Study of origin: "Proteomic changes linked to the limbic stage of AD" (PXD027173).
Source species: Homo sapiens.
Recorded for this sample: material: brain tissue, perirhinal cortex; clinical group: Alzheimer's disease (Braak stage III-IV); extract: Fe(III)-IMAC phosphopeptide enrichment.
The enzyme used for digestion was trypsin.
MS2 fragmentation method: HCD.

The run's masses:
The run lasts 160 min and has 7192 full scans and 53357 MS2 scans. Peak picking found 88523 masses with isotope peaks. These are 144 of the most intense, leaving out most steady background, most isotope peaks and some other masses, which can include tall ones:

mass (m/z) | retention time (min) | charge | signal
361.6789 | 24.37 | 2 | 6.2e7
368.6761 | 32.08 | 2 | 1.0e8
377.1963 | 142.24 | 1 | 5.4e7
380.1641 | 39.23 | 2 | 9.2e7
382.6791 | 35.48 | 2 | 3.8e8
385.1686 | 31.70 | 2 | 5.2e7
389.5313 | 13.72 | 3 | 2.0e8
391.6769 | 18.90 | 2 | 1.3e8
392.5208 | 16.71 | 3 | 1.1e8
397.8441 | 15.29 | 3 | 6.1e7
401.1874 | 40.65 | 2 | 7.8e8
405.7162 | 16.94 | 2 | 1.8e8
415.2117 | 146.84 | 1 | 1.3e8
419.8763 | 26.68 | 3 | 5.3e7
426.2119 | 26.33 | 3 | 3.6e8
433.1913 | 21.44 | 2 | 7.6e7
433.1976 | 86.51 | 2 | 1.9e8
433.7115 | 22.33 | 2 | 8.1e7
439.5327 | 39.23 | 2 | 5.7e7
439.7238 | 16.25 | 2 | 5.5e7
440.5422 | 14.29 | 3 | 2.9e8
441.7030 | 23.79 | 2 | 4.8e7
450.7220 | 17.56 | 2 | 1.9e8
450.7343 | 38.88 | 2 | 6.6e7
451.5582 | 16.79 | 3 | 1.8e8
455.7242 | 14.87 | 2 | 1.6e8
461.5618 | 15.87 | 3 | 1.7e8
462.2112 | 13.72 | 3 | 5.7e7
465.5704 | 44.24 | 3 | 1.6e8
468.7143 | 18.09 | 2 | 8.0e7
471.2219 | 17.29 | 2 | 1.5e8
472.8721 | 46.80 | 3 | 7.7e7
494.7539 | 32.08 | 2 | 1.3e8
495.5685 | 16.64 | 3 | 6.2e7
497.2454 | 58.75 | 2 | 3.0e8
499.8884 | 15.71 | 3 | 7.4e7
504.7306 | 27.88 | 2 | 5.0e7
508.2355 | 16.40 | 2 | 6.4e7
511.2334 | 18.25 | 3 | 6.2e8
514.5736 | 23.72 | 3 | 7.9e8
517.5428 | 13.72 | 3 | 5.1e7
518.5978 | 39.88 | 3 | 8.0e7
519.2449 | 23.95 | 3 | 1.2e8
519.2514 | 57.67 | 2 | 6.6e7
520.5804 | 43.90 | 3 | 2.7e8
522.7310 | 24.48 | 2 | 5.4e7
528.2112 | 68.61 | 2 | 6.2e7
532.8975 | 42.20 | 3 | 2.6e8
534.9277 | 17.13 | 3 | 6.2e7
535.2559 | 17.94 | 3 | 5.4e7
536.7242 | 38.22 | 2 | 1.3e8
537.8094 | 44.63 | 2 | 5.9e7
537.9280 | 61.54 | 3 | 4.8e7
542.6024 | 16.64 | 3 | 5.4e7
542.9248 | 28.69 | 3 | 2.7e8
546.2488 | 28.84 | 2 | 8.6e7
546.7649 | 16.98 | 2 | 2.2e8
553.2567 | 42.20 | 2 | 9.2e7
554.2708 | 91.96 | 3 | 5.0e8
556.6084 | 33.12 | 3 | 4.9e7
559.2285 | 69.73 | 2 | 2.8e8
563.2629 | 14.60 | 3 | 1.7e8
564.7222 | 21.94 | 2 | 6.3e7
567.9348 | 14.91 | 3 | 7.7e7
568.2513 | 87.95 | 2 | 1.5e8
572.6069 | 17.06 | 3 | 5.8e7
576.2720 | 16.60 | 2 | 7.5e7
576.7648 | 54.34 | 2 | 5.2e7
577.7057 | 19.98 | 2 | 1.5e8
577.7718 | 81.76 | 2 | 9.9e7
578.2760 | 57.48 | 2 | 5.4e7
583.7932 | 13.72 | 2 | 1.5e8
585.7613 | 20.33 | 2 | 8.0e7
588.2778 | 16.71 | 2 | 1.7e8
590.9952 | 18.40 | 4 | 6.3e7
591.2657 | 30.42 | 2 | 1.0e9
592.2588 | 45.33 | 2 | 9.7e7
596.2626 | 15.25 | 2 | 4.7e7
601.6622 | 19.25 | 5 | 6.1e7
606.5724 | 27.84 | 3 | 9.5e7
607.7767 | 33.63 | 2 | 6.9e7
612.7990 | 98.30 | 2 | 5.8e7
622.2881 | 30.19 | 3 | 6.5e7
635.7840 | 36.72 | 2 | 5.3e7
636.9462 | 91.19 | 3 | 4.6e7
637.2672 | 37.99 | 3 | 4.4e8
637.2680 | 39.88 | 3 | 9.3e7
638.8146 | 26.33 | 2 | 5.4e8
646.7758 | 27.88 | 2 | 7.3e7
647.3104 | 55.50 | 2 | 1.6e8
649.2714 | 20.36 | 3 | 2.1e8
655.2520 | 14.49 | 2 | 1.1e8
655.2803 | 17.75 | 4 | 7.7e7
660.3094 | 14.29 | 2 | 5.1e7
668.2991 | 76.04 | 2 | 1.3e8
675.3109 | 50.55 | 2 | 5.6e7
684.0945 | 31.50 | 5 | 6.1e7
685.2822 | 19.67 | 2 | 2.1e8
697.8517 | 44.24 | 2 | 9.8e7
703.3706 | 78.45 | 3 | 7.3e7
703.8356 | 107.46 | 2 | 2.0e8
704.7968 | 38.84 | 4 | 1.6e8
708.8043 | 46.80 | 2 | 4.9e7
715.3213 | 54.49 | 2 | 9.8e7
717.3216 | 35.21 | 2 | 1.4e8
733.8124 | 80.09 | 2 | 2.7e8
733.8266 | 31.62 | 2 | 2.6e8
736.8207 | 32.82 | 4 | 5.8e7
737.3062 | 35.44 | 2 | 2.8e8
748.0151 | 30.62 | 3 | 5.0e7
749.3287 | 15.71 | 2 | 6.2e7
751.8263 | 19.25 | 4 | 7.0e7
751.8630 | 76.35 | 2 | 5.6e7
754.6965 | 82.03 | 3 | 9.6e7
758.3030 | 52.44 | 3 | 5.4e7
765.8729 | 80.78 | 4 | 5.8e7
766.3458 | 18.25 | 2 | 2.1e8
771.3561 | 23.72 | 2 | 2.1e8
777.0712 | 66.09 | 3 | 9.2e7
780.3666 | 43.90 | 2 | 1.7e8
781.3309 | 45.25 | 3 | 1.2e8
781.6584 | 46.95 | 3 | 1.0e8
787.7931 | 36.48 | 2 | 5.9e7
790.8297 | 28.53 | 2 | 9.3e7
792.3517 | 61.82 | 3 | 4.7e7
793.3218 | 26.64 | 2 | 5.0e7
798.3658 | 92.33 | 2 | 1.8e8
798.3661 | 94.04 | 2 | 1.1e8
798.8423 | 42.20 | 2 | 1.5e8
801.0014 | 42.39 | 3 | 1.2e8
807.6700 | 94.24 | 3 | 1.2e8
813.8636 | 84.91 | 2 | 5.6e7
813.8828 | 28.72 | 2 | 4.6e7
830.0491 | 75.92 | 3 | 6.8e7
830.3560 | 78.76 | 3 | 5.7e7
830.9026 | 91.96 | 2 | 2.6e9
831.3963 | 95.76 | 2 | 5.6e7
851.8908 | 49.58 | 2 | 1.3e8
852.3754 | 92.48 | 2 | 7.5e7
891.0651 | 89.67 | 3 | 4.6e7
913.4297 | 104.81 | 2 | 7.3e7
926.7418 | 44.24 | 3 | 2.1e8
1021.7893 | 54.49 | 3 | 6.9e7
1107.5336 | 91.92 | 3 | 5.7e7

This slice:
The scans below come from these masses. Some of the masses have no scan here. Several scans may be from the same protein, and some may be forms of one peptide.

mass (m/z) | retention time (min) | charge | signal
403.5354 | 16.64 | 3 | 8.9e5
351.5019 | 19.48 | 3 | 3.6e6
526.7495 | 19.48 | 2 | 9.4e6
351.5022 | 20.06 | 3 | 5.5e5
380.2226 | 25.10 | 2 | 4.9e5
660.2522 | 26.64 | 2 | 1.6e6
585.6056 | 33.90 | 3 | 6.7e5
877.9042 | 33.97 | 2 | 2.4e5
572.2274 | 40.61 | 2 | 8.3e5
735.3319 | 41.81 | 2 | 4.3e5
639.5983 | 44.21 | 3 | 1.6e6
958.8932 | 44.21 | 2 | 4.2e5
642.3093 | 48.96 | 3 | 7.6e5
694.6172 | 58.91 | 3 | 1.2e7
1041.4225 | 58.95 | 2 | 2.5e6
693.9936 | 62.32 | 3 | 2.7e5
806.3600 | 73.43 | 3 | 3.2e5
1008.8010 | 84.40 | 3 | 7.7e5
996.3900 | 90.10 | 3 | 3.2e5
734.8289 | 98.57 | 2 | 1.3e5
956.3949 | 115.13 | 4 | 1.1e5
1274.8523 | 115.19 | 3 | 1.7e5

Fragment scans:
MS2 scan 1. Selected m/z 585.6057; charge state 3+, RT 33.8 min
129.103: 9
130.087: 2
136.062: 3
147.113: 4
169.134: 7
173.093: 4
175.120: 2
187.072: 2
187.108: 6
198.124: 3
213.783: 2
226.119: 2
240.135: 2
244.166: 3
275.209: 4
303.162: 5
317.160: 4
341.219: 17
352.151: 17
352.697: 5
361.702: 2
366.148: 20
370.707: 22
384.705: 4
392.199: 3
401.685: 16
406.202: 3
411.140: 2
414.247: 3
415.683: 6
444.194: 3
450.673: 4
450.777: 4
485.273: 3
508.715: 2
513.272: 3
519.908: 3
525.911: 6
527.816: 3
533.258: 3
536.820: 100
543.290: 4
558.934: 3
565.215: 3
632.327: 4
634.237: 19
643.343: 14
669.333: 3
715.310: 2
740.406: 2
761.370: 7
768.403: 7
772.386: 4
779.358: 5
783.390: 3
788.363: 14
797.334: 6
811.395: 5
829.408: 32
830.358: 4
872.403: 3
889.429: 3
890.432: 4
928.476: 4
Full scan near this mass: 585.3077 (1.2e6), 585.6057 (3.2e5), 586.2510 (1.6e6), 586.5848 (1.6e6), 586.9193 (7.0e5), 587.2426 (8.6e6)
Proposed peptides:
1. RGTVEGS[Phospho]VQEVQEEK [90%]
Protein: PHD finger protein 24 (PHF24, Q9UPV7)
Fragment assignments: 129.103 = y1-H2O, 768.403 = b8-H3PO4, 761.370 = y6, 543.290 = b5, 147.113 = y1, 890.432 = y7 iso1, 632.327 = y5, 384.705 = b8-H3PO4 2+, 889.429 = y7, 533.258 = y4, 669.333 = b7-H3PO4, 872.403 = y7-NH3, 414.247 = b4, 130.087 = y1-NH3

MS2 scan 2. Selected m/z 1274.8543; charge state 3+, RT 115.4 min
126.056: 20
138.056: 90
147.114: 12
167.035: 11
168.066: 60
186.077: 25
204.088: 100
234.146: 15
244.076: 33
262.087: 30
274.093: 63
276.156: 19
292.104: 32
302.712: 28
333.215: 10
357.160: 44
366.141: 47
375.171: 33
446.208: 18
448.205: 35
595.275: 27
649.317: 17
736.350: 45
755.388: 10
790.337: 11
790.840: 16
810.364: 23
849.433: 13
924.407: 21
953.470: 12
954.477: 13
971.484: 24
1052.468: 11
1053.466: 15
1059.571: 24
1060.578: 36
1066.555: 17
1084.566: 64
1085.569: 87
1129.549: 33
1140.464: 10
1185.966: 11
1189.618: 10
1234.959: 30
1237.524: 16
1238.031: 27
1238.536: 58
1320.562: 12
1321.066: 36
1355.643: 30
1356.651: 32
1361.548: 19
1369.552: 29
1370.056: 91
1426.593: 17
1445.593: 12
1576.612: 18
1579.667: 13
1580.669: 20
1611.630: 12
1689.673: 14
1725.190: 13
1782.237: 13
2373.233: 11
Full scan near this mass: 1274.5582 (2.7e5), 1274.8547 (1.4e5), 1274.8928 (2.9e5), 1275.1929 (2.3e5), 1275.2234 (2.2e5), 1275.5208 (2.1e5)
Proposed peptides:
1. C[Carbamidomethyl]TIAGVAYGHVPEPEDYGC[Carbamidomethyl]S[Phospho]PDEWQNSQFGDEK [75%]
2. C[Carbamidomethyl]TIAGVAYGHVPEPEDY[Phospho]GC[Carbamidomethyl]SPDEWQNSQFGDEK [15%]
Protein: Phospholipid-transporting ATPase IA (ATP8A1, Q9Y2Q0)
Fragment assignments, assuming the first: 1238.536 = y10, 357.160 = b3-H2O, 448.205 = y4, 244.076 = b2-H2O, 1129.549 = b11, 375.171 = b3, 1356.651 = b13 iso1, 262.087 = b2, 1355.643 = b13, 595.275 = y5, 810.364 = y7, 924.407 = y8, 1580.669 = y13 iso1, 276.156 = y2, 446.208 = b4, 790.840 = y13 2+ iso1, 1579.667 = y13, 147.114 = y1, 1052.468 = y9, 790.337 = y13 2+

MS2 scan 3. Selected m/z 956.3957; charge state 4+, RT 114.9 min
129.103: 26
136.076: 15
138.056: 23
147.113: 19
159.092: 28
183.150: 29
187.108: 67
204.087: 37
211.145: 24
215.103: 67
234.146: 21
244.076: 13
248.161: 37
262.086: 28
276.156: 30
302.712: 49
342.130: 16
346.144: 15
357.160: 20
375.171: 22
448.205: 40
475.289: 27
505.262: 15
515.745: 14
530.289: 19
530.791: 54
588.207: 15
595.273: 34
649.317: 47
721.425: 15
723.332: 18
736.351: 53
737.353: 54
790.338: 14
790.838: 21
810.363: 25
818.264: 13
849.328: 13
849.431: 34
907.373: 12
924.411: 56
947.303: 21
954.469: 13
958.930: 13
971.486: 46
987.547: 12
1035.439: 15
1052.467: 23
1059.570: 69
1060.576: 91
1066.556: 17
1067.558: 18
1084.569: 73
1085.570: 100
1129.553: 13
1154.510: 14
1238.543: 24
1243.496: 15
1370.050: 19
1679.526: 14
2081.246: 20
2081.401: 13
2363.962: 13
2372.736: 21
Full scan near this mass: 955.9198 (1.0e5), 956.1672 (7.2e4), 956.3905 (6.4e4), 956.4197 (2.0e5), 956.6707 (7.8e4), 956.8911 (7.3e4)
Proposed peptides:
1. C[Carbamidomethyl]TIAGVAYGHVPEPEDYGC[Carbamidomethyl]S[Phospho]PDEWQNSQFGDEK [80%]
2. C[Carbamidomethyl]TIAGVAYGHVPEPEDY[Phospho]GC[Carbamidomethyl]SPDEWQNSQFGDEK [10%]
Protein: Phospholipid-transporting ATPase IA (ATP8A1, Q9Y2Q0)
Fragment assignments, assuming the first: 924.411 = y8, 448.205 = y4, 595.273 = y5, 276.156 = y2, 262.086 = b2, 159.092 = imm. W, 129.103 = y1-H2O, 810.363 = y7, 1238.543 = y10, 1052.467 = y9, 375.171 = b3, 790.838 = y13 2+ iso1, 357.160 = b3-H2O, 147.113 = y1, 723.332 = y6, 342.130 = internal PED, 136.076 = imm. Y, 1035.439 = y9-NH3, 515.745 = b10 2+, 790.338 = y13 2+, 244.076 = b2-H2O, 1129.553 = b11, 958.930 = b18 2+

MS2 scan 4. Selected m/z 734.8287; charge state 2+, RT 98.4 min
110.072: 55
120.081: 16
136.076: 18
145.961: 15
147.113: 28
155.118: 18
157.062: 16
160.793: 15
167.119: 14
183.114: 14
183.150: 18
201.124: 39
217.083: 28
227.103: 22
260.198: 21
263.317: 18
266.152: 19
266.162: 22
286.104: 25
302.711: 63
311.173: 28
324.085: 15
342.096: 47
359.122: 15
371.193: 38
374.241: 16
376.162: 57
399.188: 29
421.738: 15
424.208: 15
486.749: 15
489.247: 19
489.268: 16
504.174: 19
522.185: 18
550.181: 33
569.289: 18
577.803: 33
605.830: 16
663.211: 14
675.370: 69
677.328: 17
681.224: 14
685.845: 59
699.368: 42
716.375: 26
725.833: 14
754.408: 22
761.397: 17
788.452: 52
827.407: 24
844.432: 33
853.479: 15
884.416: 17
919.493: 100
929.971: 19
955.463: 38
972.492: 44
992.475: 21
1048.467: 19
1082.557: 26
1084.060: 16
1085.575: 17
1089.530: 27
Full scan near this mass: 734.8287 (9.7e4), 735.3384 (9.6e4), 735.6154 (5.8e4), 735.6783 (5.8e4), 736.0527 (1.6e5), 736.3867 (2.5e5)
Proposed peptides:
1. SES[Phospho]LQQNLLHGY [95%]
Protein: Phospholipid-transporting ATPase IA (ATP8A1, Q9Y2Q0)
Fragment assignments: 685.845 = prec-H3PO4 2+, 376.162 = y3, 110.072 = imm. H, 972.492 = y8, 955.463 = y8-NH3, 577.803 = y10-H3PO4 2+, 844.432 = y7, 399.188 = b4-H3PO4, 217.083 = b2, 716.375 = y6, 286.104 = b3-H3PO4, 827.407 = y7-NH3, 489.247 = y4, 136.076 = imm. Y, 1085.575 = y9, 486.749 = y8 2+

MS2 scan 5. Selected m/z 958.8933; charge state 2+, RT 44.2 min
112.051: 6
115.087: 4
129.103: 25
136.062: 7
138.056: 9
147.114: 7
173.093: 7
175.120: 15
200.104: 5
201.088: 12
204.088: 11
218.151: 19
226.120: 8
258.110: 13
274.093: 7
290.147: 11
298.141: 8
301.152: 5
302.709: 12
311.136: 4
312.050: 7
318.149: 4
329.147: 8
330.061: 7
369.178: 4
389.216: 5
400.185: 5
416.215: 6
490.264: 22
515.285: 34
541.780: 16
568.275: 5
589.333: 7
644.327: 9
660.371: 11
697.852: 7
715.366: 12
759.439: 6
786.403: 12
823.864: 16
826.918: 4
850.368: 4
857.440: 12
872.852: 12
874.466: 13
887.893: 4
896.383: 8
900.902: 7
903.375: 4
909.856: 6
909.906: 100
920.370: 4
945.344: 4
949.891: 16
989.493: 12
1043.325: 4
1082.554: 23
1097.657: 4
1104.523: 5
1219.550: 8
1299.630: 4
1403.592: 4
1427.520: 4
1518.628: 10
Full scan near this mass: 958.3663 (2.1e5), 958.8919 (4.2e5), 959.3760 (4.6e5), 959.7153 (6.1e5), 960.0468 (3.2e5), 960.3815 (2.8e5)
Proposed peptides:
1. TAKDS[Phospho]DDDDDVAVTVDR [99%]
Protein: Syntaxin-1A (STX1A, Q16623)
Fragment assignments: 909.906 = prec-H3PO4 2+, 490.264 = y4, 823.864 = y15-H3PO4 2+, 949.891 = prec-H2O 2+, 175.120 = y1, 874.466 = y8, 872.852 = y15 2+, 989.493 = y9, 857.440 = y8-NH3, 660.371 = y6, 290.147 = y2, 1518.628 = y14-H3PO4, 1219.550 = y11, 173.093 = b2, 589.333 = y5, 416.215 = b4, 759.439 = y7, 389.216 = y3, 1104.523 = y10, 1403.592 = y13-H3PO4, 1043.325 = b9, 945.344 = b9-H3PO4, 1427.520 = b13

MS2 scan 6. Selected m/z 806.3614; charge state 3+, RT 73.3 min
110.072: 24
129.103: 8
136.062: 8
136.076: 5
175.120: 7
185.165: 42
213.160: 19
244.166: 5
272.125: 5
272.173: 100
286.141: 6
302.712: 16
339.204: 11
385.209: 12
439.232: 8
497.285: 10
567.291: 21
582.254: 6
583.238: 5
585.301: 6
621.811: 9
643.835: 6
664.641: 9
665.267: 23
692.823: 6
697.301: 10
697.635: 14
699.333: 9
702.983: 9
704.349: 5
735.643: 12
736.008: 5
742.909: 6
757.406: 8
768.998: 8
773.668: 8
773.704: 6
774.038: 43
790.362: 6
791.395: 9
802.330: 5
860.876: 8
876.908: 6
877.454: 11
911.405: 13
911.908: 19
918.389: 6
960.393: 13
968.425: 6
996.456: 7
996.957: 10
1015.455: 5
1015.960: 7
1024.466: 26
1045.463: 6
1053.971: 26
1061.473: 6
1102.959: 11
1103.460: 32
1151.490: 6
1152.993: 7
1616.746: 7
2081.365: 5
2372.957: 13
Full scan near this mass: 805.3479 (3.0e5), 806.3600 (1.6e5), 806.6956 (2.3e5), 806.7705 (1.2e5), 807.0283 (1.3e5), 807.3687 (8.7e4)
Proposed peptides:
1. IVDGLGGEHQEMTTFHPES[Phospho]PR [90%]
Protein: Protocadherin Fat 3 (FAT3, Q8TDW7)
Fragment assignments: 272.173 = y2, 185.165 = a2, 1053.971 = y19-H3PO4 2+, 1024.466 = b19-H3PO4 2+, 110.072 = imm. H, 665.267 = y5, 567.291 = y5-H3PO4, 213.160 = b2, 911.908 = y16-H3PO4 2+ iso1, 697.635 = y18 3+ iso1, 960.393 = y16 2+, 911.405 = y16-H3PO4 2+, 385.209 = b4, 735.643 = y19 3+, 1102.959 = y19 2+, 996.957 = y18-H3PO4 2+ iso1, 697.301 = y18 3+, 175.120 = y1, 996.456 = y18-H3PO4 2+, 286.141 = internal DGL, 773.704 = prec-H3PO4 3+, 876.908 = b16 2+, 1151.490 = y9, 704.349 = y6-H3PO4, 802.330 = y6, 272.125 = internal VDG

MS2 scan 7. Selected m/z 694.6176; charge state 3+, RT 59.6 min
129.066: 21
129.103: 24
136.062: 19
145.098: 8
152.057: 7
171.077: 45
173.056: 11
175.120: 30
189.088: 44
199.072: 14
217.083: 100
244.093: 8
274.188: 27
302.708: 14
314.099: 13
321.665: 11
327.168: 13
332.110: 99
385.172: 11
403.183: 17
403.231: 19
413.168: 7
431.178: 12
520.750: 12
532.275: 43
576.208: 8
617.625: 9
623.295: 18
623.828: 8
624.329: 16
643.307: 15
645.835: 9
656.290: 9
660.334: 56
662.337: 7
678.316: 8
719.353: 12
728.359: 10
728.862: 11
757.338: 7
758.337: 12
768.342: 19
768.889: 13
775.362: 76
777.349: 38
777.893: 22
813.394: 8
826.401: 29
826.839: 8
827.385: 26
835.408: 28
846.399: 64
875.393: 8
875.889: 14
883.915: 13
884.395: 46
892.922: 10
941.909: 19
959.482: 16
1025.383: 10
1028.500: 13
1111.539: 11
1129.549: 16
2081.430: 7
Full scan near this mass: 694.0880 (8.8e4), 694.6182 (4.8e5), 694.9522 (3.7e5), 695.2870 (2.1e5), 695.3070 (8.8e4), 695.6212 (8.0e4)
Proposed peptides:
1. TDDVS[Phospho]EKTS[Phospho]LADQEEVR [90%]
2. TDDVS[Phospho]EKT[Phospho]SLADQEEVR [5%]
Protein: Phospholipid-transporting ATPase IA (ATP8A1, Q9Y2Q0)
Fragment assignments, assuming the first: 217.083 = b2, 332.110 = b3, 775.362 = y6, 846.399 = y7, 660.334 = y5, 884.395 = y15-H3PO4 2+, 189.088 = a2, 532.275 = y4, 777.349 = y13-H3PO4 2+, 175.120 = y1, 274.188 = y2, 941.909 = y16-H3PO4 2+, 403.231 = y3, 403.183 = a4, 959.482 = y8, 1129.549 = y10-H3PO4, 643.307 = y5-NH3, 199.072 = b2-H2O, 314.099 = b3-H2O, 1028.500 = y9-H3PO4, 431.178 = b4, 758.337 = y6-NH3, 321.665 = y5-H2O 2+, 1025.383 = b9-H3PO4, 678.316 = y11 2+, 244.093 = internal DQ, 757.338 = b7-H3PO4, 413.168 = b4-H2O

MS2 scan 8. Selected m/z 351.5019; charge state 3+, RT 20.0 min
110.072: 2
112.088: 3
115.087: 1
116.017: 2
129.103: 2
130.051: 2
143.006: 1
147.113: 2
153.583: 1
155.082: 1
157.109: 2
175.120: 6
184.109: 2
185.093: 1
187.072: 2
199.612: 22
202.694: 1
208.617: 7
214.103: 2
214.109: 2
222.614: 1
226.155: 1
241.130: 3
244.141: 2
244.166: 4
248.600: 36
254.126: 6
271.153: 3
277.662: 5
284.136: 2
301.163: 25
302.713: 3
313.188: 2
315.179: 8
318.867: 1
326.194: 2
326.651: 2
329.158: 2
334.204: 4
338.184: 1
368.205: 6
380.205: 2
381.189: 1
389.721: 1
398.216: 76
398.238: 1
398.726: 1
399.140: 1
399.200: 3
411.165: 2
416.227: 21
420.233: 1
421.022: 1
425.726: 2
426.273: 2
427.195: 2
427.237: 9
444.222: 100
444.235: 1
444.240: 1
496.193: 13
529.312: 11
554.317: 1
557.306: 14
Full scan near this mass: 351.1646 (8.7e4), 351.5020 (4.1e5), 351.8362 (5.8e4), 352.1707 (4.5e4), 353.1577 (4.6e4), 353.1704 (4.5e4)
Proposed peptides:
1. RTGELPGS[Phospho]R [99%]
Protein: PHD finger protein 24 (PHF24, Q9UPV7)
Fragment assignments: 444.222 = b4, 398.216 = y4-H3PO4, 248.600 = y4 2+, 301.163 = y3-H3PO4, 199.612 = y4-H3PO4 2+, 416.227 = a4, 557.306 = b5, 496.193 = y4, 529.312 = a5, 315.179 = b3, 175.120 = y1, 112.088 = imm. R-NH3, 241.130 = b2-NH3, 427.195 = b4-NH3, 214.103 = b4-NH3 2+, 187.072 = internal GE, 244.141 = y2-H3PO4, 157.109 = y1-H2O, 222.614 = b4 2+, 399.140 = y3, 155.082 = internal PG

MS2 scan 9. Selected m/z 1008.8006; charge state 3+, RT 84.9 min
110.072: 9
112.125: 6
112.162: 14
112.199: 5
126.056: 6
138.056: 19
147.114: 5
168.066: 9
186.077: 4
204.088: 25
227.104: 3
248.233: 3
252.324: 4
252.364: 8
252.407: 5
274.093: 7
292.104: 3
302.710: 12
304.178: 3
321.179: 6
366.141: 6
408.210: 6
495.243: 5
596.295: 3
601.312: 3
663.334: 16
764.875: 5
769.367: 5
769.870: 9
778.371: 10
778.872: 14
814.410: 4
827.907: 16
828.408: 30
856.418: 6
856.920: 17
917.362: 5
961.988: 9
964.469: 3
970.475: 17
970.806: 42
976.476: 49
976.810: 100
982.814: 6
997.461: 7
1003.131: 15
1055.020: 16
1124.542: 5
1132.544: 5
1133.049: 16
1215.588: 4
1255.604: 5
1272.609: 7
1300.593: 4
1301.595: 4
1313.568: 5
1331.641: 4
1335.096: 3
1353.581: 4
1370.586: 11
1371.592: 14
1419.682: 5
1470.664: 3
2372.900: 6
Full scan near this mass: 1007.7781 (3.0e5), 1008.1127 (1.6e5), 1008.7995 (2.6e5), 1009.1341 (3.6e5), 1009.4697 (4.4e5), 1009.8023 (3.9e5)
Proposed peptides:
1. RFPEAPSC[Carbamidomethyl]SVSISHVGPIADSS[Phospho]PASSSSK [70%]
2. RFPEAPSC[Carbamidomethyl]SVSISHVGPIADS[Phospho]SPASSSSK [15%]
Protein: PHD finger protein 24 (PHF24, Q9UPV7)
Fragment assignments, assuming the first: 828.408 = b15 2+ iso1, 827.907 = b15 2+, 663.334 = y7, 1003.131 = prec-NH3 3+, 1371.592 = y14 iso1, 778.872 = b14 2+ iso1, 1370.586 = y14, 778.371 = b14 2+, 110.072 = imm. H, 769.870 = b14-H2O 2+ iso1, 1272.609 = y14-H3PO4, 408.210 = y4, 856.418 = b16 2+, 321.179 = y3, 769.367 = b14-H2O 2+, 1132.544 = b22-H3PO4 2+, 495.243 = y5, 147.114 = y1, 1313.568 = y13, 917.362 = y9, 1331.641 = b12, 1215.588 = y13-H3PO4, 1300.593 = b25-NH3 2+, 601.312 = b5, 304.178 = b2

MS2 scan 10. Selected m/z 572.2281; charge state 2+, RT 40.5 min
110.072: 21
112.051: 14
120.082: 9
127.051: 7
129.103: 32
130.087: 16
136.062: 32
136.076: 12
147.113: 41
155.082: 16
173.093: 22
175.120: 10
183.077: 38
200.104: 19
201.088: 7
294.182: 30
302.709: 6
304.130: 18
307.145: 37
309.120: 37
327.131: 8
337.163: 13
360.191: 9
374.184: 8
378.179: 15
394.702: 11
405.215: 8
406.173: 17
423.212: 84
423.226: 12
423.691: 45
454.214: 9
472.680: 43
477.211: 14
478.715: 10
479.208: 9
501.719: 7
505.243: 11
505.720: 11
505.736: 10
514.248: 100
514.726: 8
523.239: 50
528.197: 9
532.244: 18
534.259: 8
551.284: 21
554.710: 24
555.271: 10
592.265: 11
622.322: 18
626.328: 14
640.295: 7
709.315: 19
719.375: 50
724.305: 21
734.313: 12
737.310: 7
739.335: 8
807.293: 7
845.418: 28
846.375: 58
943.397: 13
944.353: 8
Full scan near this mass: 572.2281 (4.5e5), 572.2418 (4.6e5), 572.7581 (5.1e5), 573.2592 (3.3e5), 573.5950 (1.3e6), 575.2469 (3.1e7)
Proposed peptides:
1. AQHS[Phospho]WFC[Carbamidomethyl]K [99%]
Protein: PHD finger protein 24 (PHF24, Q9UPV7)
Fragment assignments: 846.375 = y6-H3PO4, 523.239 = prec-H3PO4 2+, 423.691 = y6-H3PO4 2+, 472.680 = y6 2+, 147.113 = y1, 183.077 = b2-NH3, 307.145 = y2, 129.103 = y1-H2O, 110.072 = imm. H, 200.104 = b2, 709.315 = y5-H3PO4, 130.087 = y1-NH3, 337.163 = b3, 592.265 = b5-H3PO4, 528.197 = y7-NH3 2+, 120.082 = imm. F, 454.214 = y3, 944.353 = y6, 739.335 = b6-H3PO4, 640.295 = y4, 807.293 = y5

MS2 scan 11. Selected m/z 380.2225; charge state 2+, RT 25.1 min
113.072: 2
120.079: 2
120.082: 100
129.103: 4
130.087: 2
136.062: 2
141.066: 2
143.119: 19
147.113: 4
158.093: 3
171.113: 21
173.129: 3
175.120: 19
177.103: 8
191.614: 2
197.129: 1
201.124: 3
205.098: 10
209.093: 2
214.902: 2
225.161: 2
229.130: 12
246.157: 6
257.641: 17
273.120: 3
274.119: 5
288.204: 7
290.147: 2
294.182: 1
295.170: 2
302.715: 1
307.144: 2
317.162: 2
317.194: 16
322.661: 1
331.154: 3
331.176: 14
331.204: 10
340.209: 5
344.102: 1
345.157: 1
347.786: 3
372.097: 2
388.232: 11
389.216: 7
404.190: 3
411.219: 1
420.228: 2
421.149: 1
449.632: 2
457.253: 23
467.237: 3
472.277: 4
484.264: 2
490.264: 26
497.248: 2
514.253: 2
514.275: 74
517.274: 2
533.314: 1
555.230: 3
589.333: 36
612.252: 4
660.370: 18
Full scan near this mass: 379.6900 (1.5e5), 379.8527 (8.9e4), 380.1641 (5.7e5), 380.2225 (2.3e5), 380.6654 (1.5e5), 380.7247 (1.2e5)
Relative to scan 5, the neutral mass is about 1157.34 Da lighter. The peaks in common include scan 5's y1, y2, y3, y4, y5 and y6.
Proposed peptides:
1. VAVTVDR [99%]
Protein: Syntaxin-1A (STX1A, Q16623)
Fragment assignments: 589.333 = y5, 490.264 = y4, 171.113 = b2, 143.119 = a2, 175.120 = y1, 660.370 = y6, 389.216 = y3, 158.093 = y1-NH3, 273.120 = y2-NH3, 295.170 = y5 2+, 290.147 = y2

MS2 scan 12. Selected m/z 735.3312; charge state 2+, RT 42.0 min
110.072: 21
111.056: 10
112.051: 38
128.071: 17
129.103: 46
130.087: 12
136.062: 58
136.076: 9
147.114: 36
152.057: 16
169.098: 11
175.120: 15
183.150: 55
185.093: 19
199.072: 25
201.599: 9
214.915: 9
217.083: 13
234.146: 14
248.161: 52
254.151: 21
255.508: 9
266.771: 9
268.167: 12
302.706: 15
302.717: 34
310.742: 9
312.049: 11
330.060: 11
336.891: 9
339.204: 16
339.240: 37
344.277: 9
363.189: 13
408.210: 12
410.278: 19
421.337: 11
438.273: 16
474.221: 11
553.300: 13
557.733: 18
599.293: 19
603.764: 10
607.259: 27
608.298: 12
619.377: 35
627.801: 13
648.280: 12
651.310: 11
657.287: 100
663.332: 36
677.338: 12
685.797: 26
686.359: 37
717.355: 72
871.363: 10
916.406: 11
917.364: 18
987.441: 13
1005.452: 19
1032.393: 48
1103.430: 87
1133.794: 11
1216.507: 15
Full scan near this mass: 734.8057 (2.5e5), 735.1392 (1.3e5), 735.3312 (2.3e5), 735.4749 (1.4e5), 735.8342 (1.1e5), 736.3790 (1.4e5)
Proposed peptides:
1. VGPIADSS[Phospho]PASSSSK [75%]
2. VGPIADS[Phospho]SPASSSSK [20%]
Protein: PHD finger protein 24 (PHF24, Q9UPV7)
Fragment assignments, assuming the first: 657.287 = y13 2+, 1103.430 = y11, 1032.393 = y10, 129.103 = a2, 663.332 = y7, 147.114 = y1, 685.797 = y14 2+, 254.151 = b3, 410.278 = a5, 1005.452 = y11-H3PO4, 917.364 = y9, 438.273 = b5, 339.204 = internal GPIA, 1216.507 = y12, 234.146 = y2, 553.300 = b6, 408.210 = y4, 130.087 = y1-NH3, 608.298 = y13-H3PO4 2+, 648.280 = y13-H2O 2+, 268.167 = internal GPI

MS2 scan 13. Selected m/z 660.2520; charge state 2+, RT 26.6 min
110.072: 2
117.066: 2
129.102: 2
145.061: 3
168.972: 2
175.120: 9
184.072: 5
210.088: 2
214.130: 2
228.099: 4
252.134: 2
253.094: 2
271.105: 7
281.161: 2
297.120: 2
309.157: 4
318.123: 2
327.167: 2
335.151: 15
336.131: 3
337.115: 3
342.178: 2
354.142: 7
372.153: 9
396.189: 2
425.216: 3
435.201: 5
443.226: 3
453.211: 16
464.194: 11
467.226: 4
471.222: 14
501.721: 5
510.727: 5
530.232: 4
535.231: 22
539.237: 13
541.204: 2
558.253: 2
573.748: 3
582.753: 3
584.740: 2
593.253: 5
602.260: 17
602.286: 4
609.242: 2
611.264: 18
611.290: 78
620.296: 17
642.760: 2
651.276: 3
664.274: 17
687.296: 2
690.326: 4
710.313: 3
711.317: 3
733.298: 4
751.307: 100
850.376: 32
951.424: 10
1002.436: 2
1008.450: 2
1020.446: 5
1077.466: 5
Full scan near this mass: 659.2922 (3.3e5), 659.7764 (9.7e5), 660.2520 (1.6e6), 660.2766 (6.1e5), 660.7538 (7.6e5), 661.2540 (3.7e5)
Proposed peptides:
1. GSGS[Phospho]TVSEAEC[Carbamidomethyl]R [99%]
Protein: PHD finger protein 24 (PHF24, Q9UPV7)
Fragment assignments: 751.307 = y6, 850.376 = y7, 535.231 = y4, 611.264 = prec-H3PO4 2+, 664.274 = y5, 335.151 = y2, 471.222 = b6-H3PO4, 539.237 = y10-H3PO4 2+, 464.194 = y3, 951.424 = y8, 175.120 = y1, 372.153 = b5-H3PO4, 271.105 = b4-H3PO4, 184.072 = b3-H2O, 1020.446 = y9-H3PO4, 1077.466 = y10-H3PO4, 510.727 = y9-H3PO4 2+, 733.298 = y6-H2O, 582.753 = y11-H3PO4 2+, 145.061 = b2, 117.066 = a2, 558.253 = b7-H3PO4, 687.296 = b8-H3PO4, 318.123 = y2-NH3

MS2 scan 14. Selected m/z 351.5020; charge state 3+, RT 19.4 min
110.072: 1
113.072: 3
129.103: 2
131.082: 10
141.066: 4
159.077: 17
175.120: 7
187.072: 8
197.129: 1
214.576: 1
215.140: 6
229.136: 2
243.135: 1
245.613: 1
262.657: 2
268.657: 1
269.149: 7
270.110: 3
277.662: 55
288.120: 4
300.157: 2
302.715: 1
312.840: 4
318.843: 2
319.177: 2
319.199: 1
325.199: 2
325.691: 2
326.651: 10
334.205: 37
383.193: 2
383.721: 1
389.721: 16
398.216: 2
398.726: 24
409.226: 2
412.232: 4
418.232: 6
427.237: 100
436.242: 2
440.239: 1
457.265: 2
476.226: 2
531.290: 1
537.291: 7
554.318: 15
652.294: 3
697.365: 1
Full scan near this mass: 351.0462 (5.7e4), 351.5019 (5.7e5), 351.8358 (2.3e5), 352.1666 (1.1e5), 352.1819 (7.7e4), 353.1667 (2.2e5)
Proposed peptides:
1. TGELPGS[Phospho]RR [99%]
Protein: PHD finger protein 24 (PHF24, Q9UPV7)
Fragment assignments: 427.237 = y8-H3PO4 2+, 277.662 = y5-H3PO4 2+, 334.205 = y6-H3PO4 2+, 398.726 = y7-H3PO4 2+, 159.077 = b2, 554.318 = y5-H3PO4, 131.082 = a2, 326.651 = y5 2+, 187.072 = internal GE, 175.120 = y1, 215.140 = internal EL-CO, 288.120 = b3, 141.066 = b2-H2O, 652.294 = y5, 270.110 = b3-H2O, 229.136 = y4-H3PO4 2+, 383.193 = y6 2+, 476.226 = y8 2+, 300.157 = internal GEL, 319.177 = prec-H3PO4 3+ iso1, 457.265 = y4-H3PO4, 318.843 = prec-H3PO4 3+, 243.135 = internal EL

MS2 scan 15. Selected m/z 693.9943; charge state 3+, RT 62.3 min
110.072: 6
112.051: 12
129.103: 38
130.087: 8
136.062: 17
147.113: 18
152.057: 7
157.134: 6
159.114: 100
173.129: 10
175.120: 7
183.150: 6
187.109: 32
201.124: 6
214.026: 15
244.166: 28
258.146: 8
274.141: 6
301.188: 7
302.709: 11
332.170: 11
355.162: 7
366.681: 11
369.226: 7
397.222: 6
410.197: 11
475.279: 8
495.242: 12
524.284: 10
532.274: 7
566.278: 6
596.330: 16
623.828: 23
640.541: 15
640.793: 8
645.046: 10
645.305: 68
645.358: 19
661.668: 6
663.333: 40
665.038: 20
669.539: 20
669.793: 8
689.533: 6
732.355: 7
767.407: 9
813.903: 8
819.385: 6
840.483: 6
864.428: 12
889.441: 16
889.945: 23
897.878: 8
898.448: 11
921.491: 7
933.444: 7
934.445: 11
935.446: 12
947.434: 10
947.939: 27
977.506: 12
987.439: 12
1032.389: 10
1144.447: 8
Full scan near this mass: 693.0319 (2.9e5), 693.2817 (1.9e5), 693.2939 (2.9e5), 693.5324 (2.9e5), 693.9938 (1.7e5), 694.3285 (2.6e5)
Proposed peptides:
1. SVSISHVGPIADSS[Phospho]PASSSSK [95%]
Protein: PHD finger protein 24 (PHF24, Q9UPV7)
Fragment assignments: 159.114 = a2, 663.333 = y7, 129.103 = y1-H2O, 187.109 = b2, 147.113 = y1, 495.242 = y5, 898.448 = y19-H3PO4 2+, 366.681 = y8-H3PO4 2+, 410.197 = y9-H3PO4 2+, 332.170 = y7 2+, 1032.389 = y10, 947.434 = y19 2+, 767.407 = b8, 130.087 = y1-NH3, 732.355 = y8-H3PO4, 819.385 = y9-H3PO4, 274.141 = b3, 110.072 = imm. H, 566.278 = y6

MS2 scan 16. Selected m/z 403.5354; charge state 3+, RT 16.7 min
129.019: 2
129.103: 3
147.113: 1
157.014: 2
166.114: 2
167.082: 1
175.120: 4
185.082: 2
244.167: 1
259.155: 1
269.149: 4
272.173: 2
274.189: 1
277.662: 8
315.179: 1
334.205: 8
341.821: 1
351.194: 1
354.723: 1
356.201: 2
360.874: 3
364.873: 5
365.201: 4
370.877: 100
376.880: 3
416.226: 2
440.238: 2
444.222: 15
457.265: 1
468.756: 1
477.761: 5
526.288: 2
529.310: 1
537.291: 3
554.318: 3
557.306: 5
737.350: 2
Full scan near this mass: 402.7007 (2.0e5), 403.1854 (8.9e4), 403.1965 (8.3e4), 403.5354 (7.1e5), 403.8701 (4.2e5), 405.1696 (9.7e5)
Relative to scan 14, the neutral mass is about 156.10 Da heavier. Recurring here: scan 14's y1. Moved by the same mass: that scan's b2 to 315.179 (b3 here), b3 to 444.222 (b4 here).
Proposed peptides:
1. RTGELPGS[Phospho]RR [99%]
Protein: PHD finger protein 24 (PHF24, Q9UPV7)
Fragment assignments: 370.877 = prec-H3PO4 3+, 444.222 = b4, 277.662 = y5-H3PO4 2+, 334.205 = y6-H3PO4 2+, 477.761 = y9-H3PO4 2+, 557.306 = b5, 175.120 = y1, 554.318 = y5-H3PO4, 416.226 = a4, 166.114 = y2 2+, 529.310 = a5, 457.265 = y4-H3PO4, 468.756 = b9-H3PO4 2+, 315.179 = b3

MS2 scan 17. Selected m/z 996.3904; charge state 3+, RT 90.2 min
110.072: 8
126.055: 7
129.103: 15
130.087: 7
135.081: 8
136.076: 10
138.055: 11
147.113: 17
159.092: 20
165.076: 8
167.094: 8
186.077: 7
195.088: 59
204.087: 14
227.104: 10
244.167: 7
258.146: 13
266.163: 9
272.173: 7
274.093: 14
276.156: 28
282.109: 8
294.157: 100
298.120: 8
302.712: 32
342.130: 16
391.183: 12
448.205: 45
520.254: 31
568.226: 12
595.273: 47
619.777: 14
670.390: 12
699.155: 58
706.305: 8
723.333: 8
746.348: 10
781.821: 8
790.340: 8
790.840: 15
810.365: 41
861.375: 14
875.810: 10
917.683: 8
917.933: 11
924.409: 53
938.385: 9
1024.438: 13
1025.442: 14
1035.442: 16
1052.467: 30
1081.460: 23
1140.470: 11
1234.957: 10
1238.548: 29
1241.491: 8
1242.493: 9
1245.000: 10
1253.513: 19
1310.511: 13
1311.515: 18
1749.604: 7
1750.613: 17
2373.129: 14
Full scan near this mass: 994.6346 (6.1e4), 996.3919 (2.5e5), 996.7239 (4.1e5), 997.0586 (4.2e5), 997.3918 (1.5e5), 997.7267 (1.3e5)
Proposed peptides:
1. GHVPEPEDYGC[Carbamidomethyl]S[Phospho]PDEWQNSQFGDEK [99%]
Protein: Phospholipid-transporting ATPase IA (ATP8A1, Q9Y2Q0)
Fragment assignments: 294.157 = b3, 195.088 = b2, 924.409 = y8, 595.273 = y5, 448.205 = y4, 810.365 = y7, 520.254 = b5, 1052.467 = y9, 1238.548 = y10, 276.156 = y2, 1081.460 = b10, 159.092 = imm. W, 1311.515 = b12-H3PO4 iso1, 147.113 = y1, 342.130 = internal PED, 1035.442 = y9-NH3, 129.103 = y1-H2O, 790.840 = y13 2+ iso1, 861.375 = b8, 619.777 = y10 2+, 1025.442 = b9 iso1, 1310.511 = b12-H3PO4, 1024.438 = b9, 258.146 = y2-H2O, 568.226 = internal PEPED, 391.183 = y3, 227.104 = internal PE, 746.348 = b7, 136.076 = imm. Y, 266.163 = a3, 1242.493 = b11 iso1, 723.333 = y6, 1241.491 = b11, 167.094 = a2, 781.821 = y13-NH3 2+, 790.340 = y13 2+, 706.305 = y6-NH3, 110.072 = imm. H, 1749.604 = b15, 130.087 = y1-NH3

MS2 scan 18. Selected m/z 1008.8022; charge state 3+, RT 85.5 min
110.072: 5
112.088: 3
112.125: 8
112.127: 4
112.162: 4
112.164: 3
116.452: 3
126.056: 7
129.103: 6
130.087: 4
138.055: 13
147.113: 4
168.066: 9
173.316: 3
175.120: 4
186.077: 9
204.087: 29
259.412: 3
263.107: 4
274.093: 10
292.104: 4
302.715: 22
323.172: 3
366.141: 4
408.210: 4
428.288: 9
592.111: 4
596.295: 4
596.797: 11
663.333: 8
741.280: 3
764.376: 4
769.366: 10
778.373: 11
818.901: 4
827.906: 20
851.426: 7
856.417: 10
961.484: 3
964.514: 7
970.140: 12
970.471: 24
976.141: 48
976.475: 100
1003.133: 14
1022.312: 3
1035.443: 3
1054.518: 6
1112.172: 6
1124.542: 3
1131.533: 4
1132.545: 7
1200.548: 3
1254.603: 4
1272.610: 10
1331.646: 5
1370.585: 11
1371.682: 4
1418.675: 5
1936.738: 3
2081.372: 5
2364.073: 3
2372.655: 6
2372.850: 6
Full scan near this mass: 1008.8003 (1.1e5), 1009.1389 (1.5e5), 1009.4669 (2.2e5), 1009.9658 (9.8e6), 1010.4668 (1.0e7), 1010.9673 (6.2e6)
Relative to scan 15, the neutral mass is about 944.42 Da heavier. The peaks in common include scan 15's y1 and y7. Shifted by that mass: that scan's b2 to 1131.533 (b10 here).
Proposed peptides:
1. RFPEAPSC[Carbamidomethyl]SVSISHVGPIADSS[Phospho]PASSSSK [70%]
2. RFPEAPSC[Carbamidomethyl]SVSISHVGPIADS[Phospho]SPASSSSK [20%]
Protein: PHD finger protein 24 (PHF24, Q9UPV7)
Fragment assignments, assuming the first: 976.475 = prec-H3PO4 3+ iso1, 976.141 = prec-H3PO4 3+, 827.906 = b15 2+, 1003.133 = prec-NH3 3+, 778.373 = b14 2+, 1370.585 = y14, 856.417 = b16 2+, 769.366 = b14-H2O 2+, 1272.610 = y14-H3PO4, 663.333 = y7, 1132.545 = b22-H3PO4 2+, 1054.518 = b20 2+, 129.103 = y1-H2O, 110.072 = imm. H, 1418.675 = b13, 1331.646 = b12, 147.113 = y1, 818.901 = b15-H2O 2+, 408.210 = y4, 1131.533 = b10, 130.087 = y1-NH3, 1371.682 = y15-H3PO4, 961.484 = b18 2+, 1200.548 = b11-H2O, 112.088 = imm. R-NH3

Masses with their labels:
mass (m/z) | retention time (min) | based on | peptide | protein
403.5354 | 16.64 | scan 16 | RTGELPGS[Phospho]RR | PHF24
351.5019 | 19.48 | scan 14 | TGELPGS[Phospho]RR | PHF24
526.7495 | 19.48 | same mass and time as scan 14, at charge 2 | TGELPGS[Phospho]RR | PHF24
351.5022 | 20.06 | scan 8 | RTGELPGS[Phospho]R | PHF24
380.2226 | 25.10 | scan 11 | VAVTVDR | STX1A
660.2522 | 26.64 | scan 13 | GSGS[Phospho]TVSEAEC[Carbamidomethyl]R | PHF24
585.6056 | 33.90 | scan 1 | RGTVEGS[Phospho]VQEVQEEK | PHF24
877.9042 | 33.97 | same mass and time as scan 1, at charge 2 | RGTVEGS[Phospho]VQEVQEEK | PHF24
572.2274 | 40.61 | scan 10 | AQHS[Phospho]WFC[Carbamidomethyl]K | PHF24
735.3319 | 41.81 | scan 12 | VGPIADSS[Phospho]PASSSSK (site uncertain) | PHF24
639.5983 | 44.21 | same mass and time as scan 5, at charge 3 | TAKDS[Phospho]DDDDDVAVTVDR | STX1A
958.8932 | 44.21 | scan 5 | TAKDS[Phospho]DDDDDVAVTVDR | STX1A
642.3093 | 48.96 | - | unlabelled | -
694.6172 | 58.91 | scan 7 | TDDVS[Phospho]EKTS[Phospho]LADQEEVR (site uncertain) | ATP8A1
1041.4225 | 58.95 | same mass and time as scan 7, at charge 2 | TDDVS[Phospho]EKTS[Phospho]LADQEEVR (site uncertain) | ATP8A1
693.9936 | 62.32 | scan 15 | SVSISHVGPIADSS[Phospho]PASSSSK | PHF24
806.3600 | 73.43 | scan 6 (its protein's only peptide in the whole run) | IVDGLGGEHQEMTTFHPES[Phospho]PR | FAT3 (rests on one peptide)
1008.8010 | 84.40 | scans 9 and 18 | RFPEAPSC[Carbamidomethyl]SVSISHVGPIADSS[Phospho]PASSSSK (site uncertain) | PHF24
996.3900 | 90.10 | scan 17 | GHVPEPEDYGC[Carbamidomethyl]S[Phospho]PDEWQNSQFGDEK | ATP8A1
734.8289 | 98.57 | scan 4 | SES[Phospho]LQQNLLHGY | ATP8A1
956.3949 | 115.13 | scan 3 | C[Carbamidomethyl]TIAGVAYGHVPEPEDYGC[Carbamidomethyl]S[Phospho]PDEWQNSQFGDEK (site uncertain) | ATP8A1
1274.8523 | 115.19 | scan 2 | C[Carbamidomethyl]TIAGVAYGHVPEPEDYGC[Carbamidomethyl]S[Phospho]PDEWQNSQFGDEK (site uncertain) | ATP8A1

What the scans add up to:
- Scans 1, 8, 9, 10, 12, 13, 14, 15, 16 and 18: 9 peptides of PHD finger protein 24 (PHF24, Q9UPV7). These scans cover residues 36-59, 306-317 and 319-355 of its 400 residues.
- Scans 2, 3, 4, 7 and 17: 4 peptides of Phospholipid-transporting ATPase IA (ATP8A1, Q9Y2Q0). These scans cover residues 21-37, 424-456 and 1124-1135 of its 1164 residues.
- Scans 5 and 11: 2 peptides of Syntaxin-1A (STX1A, Q16623). These scans cover residues 10-26 of its 288 residues.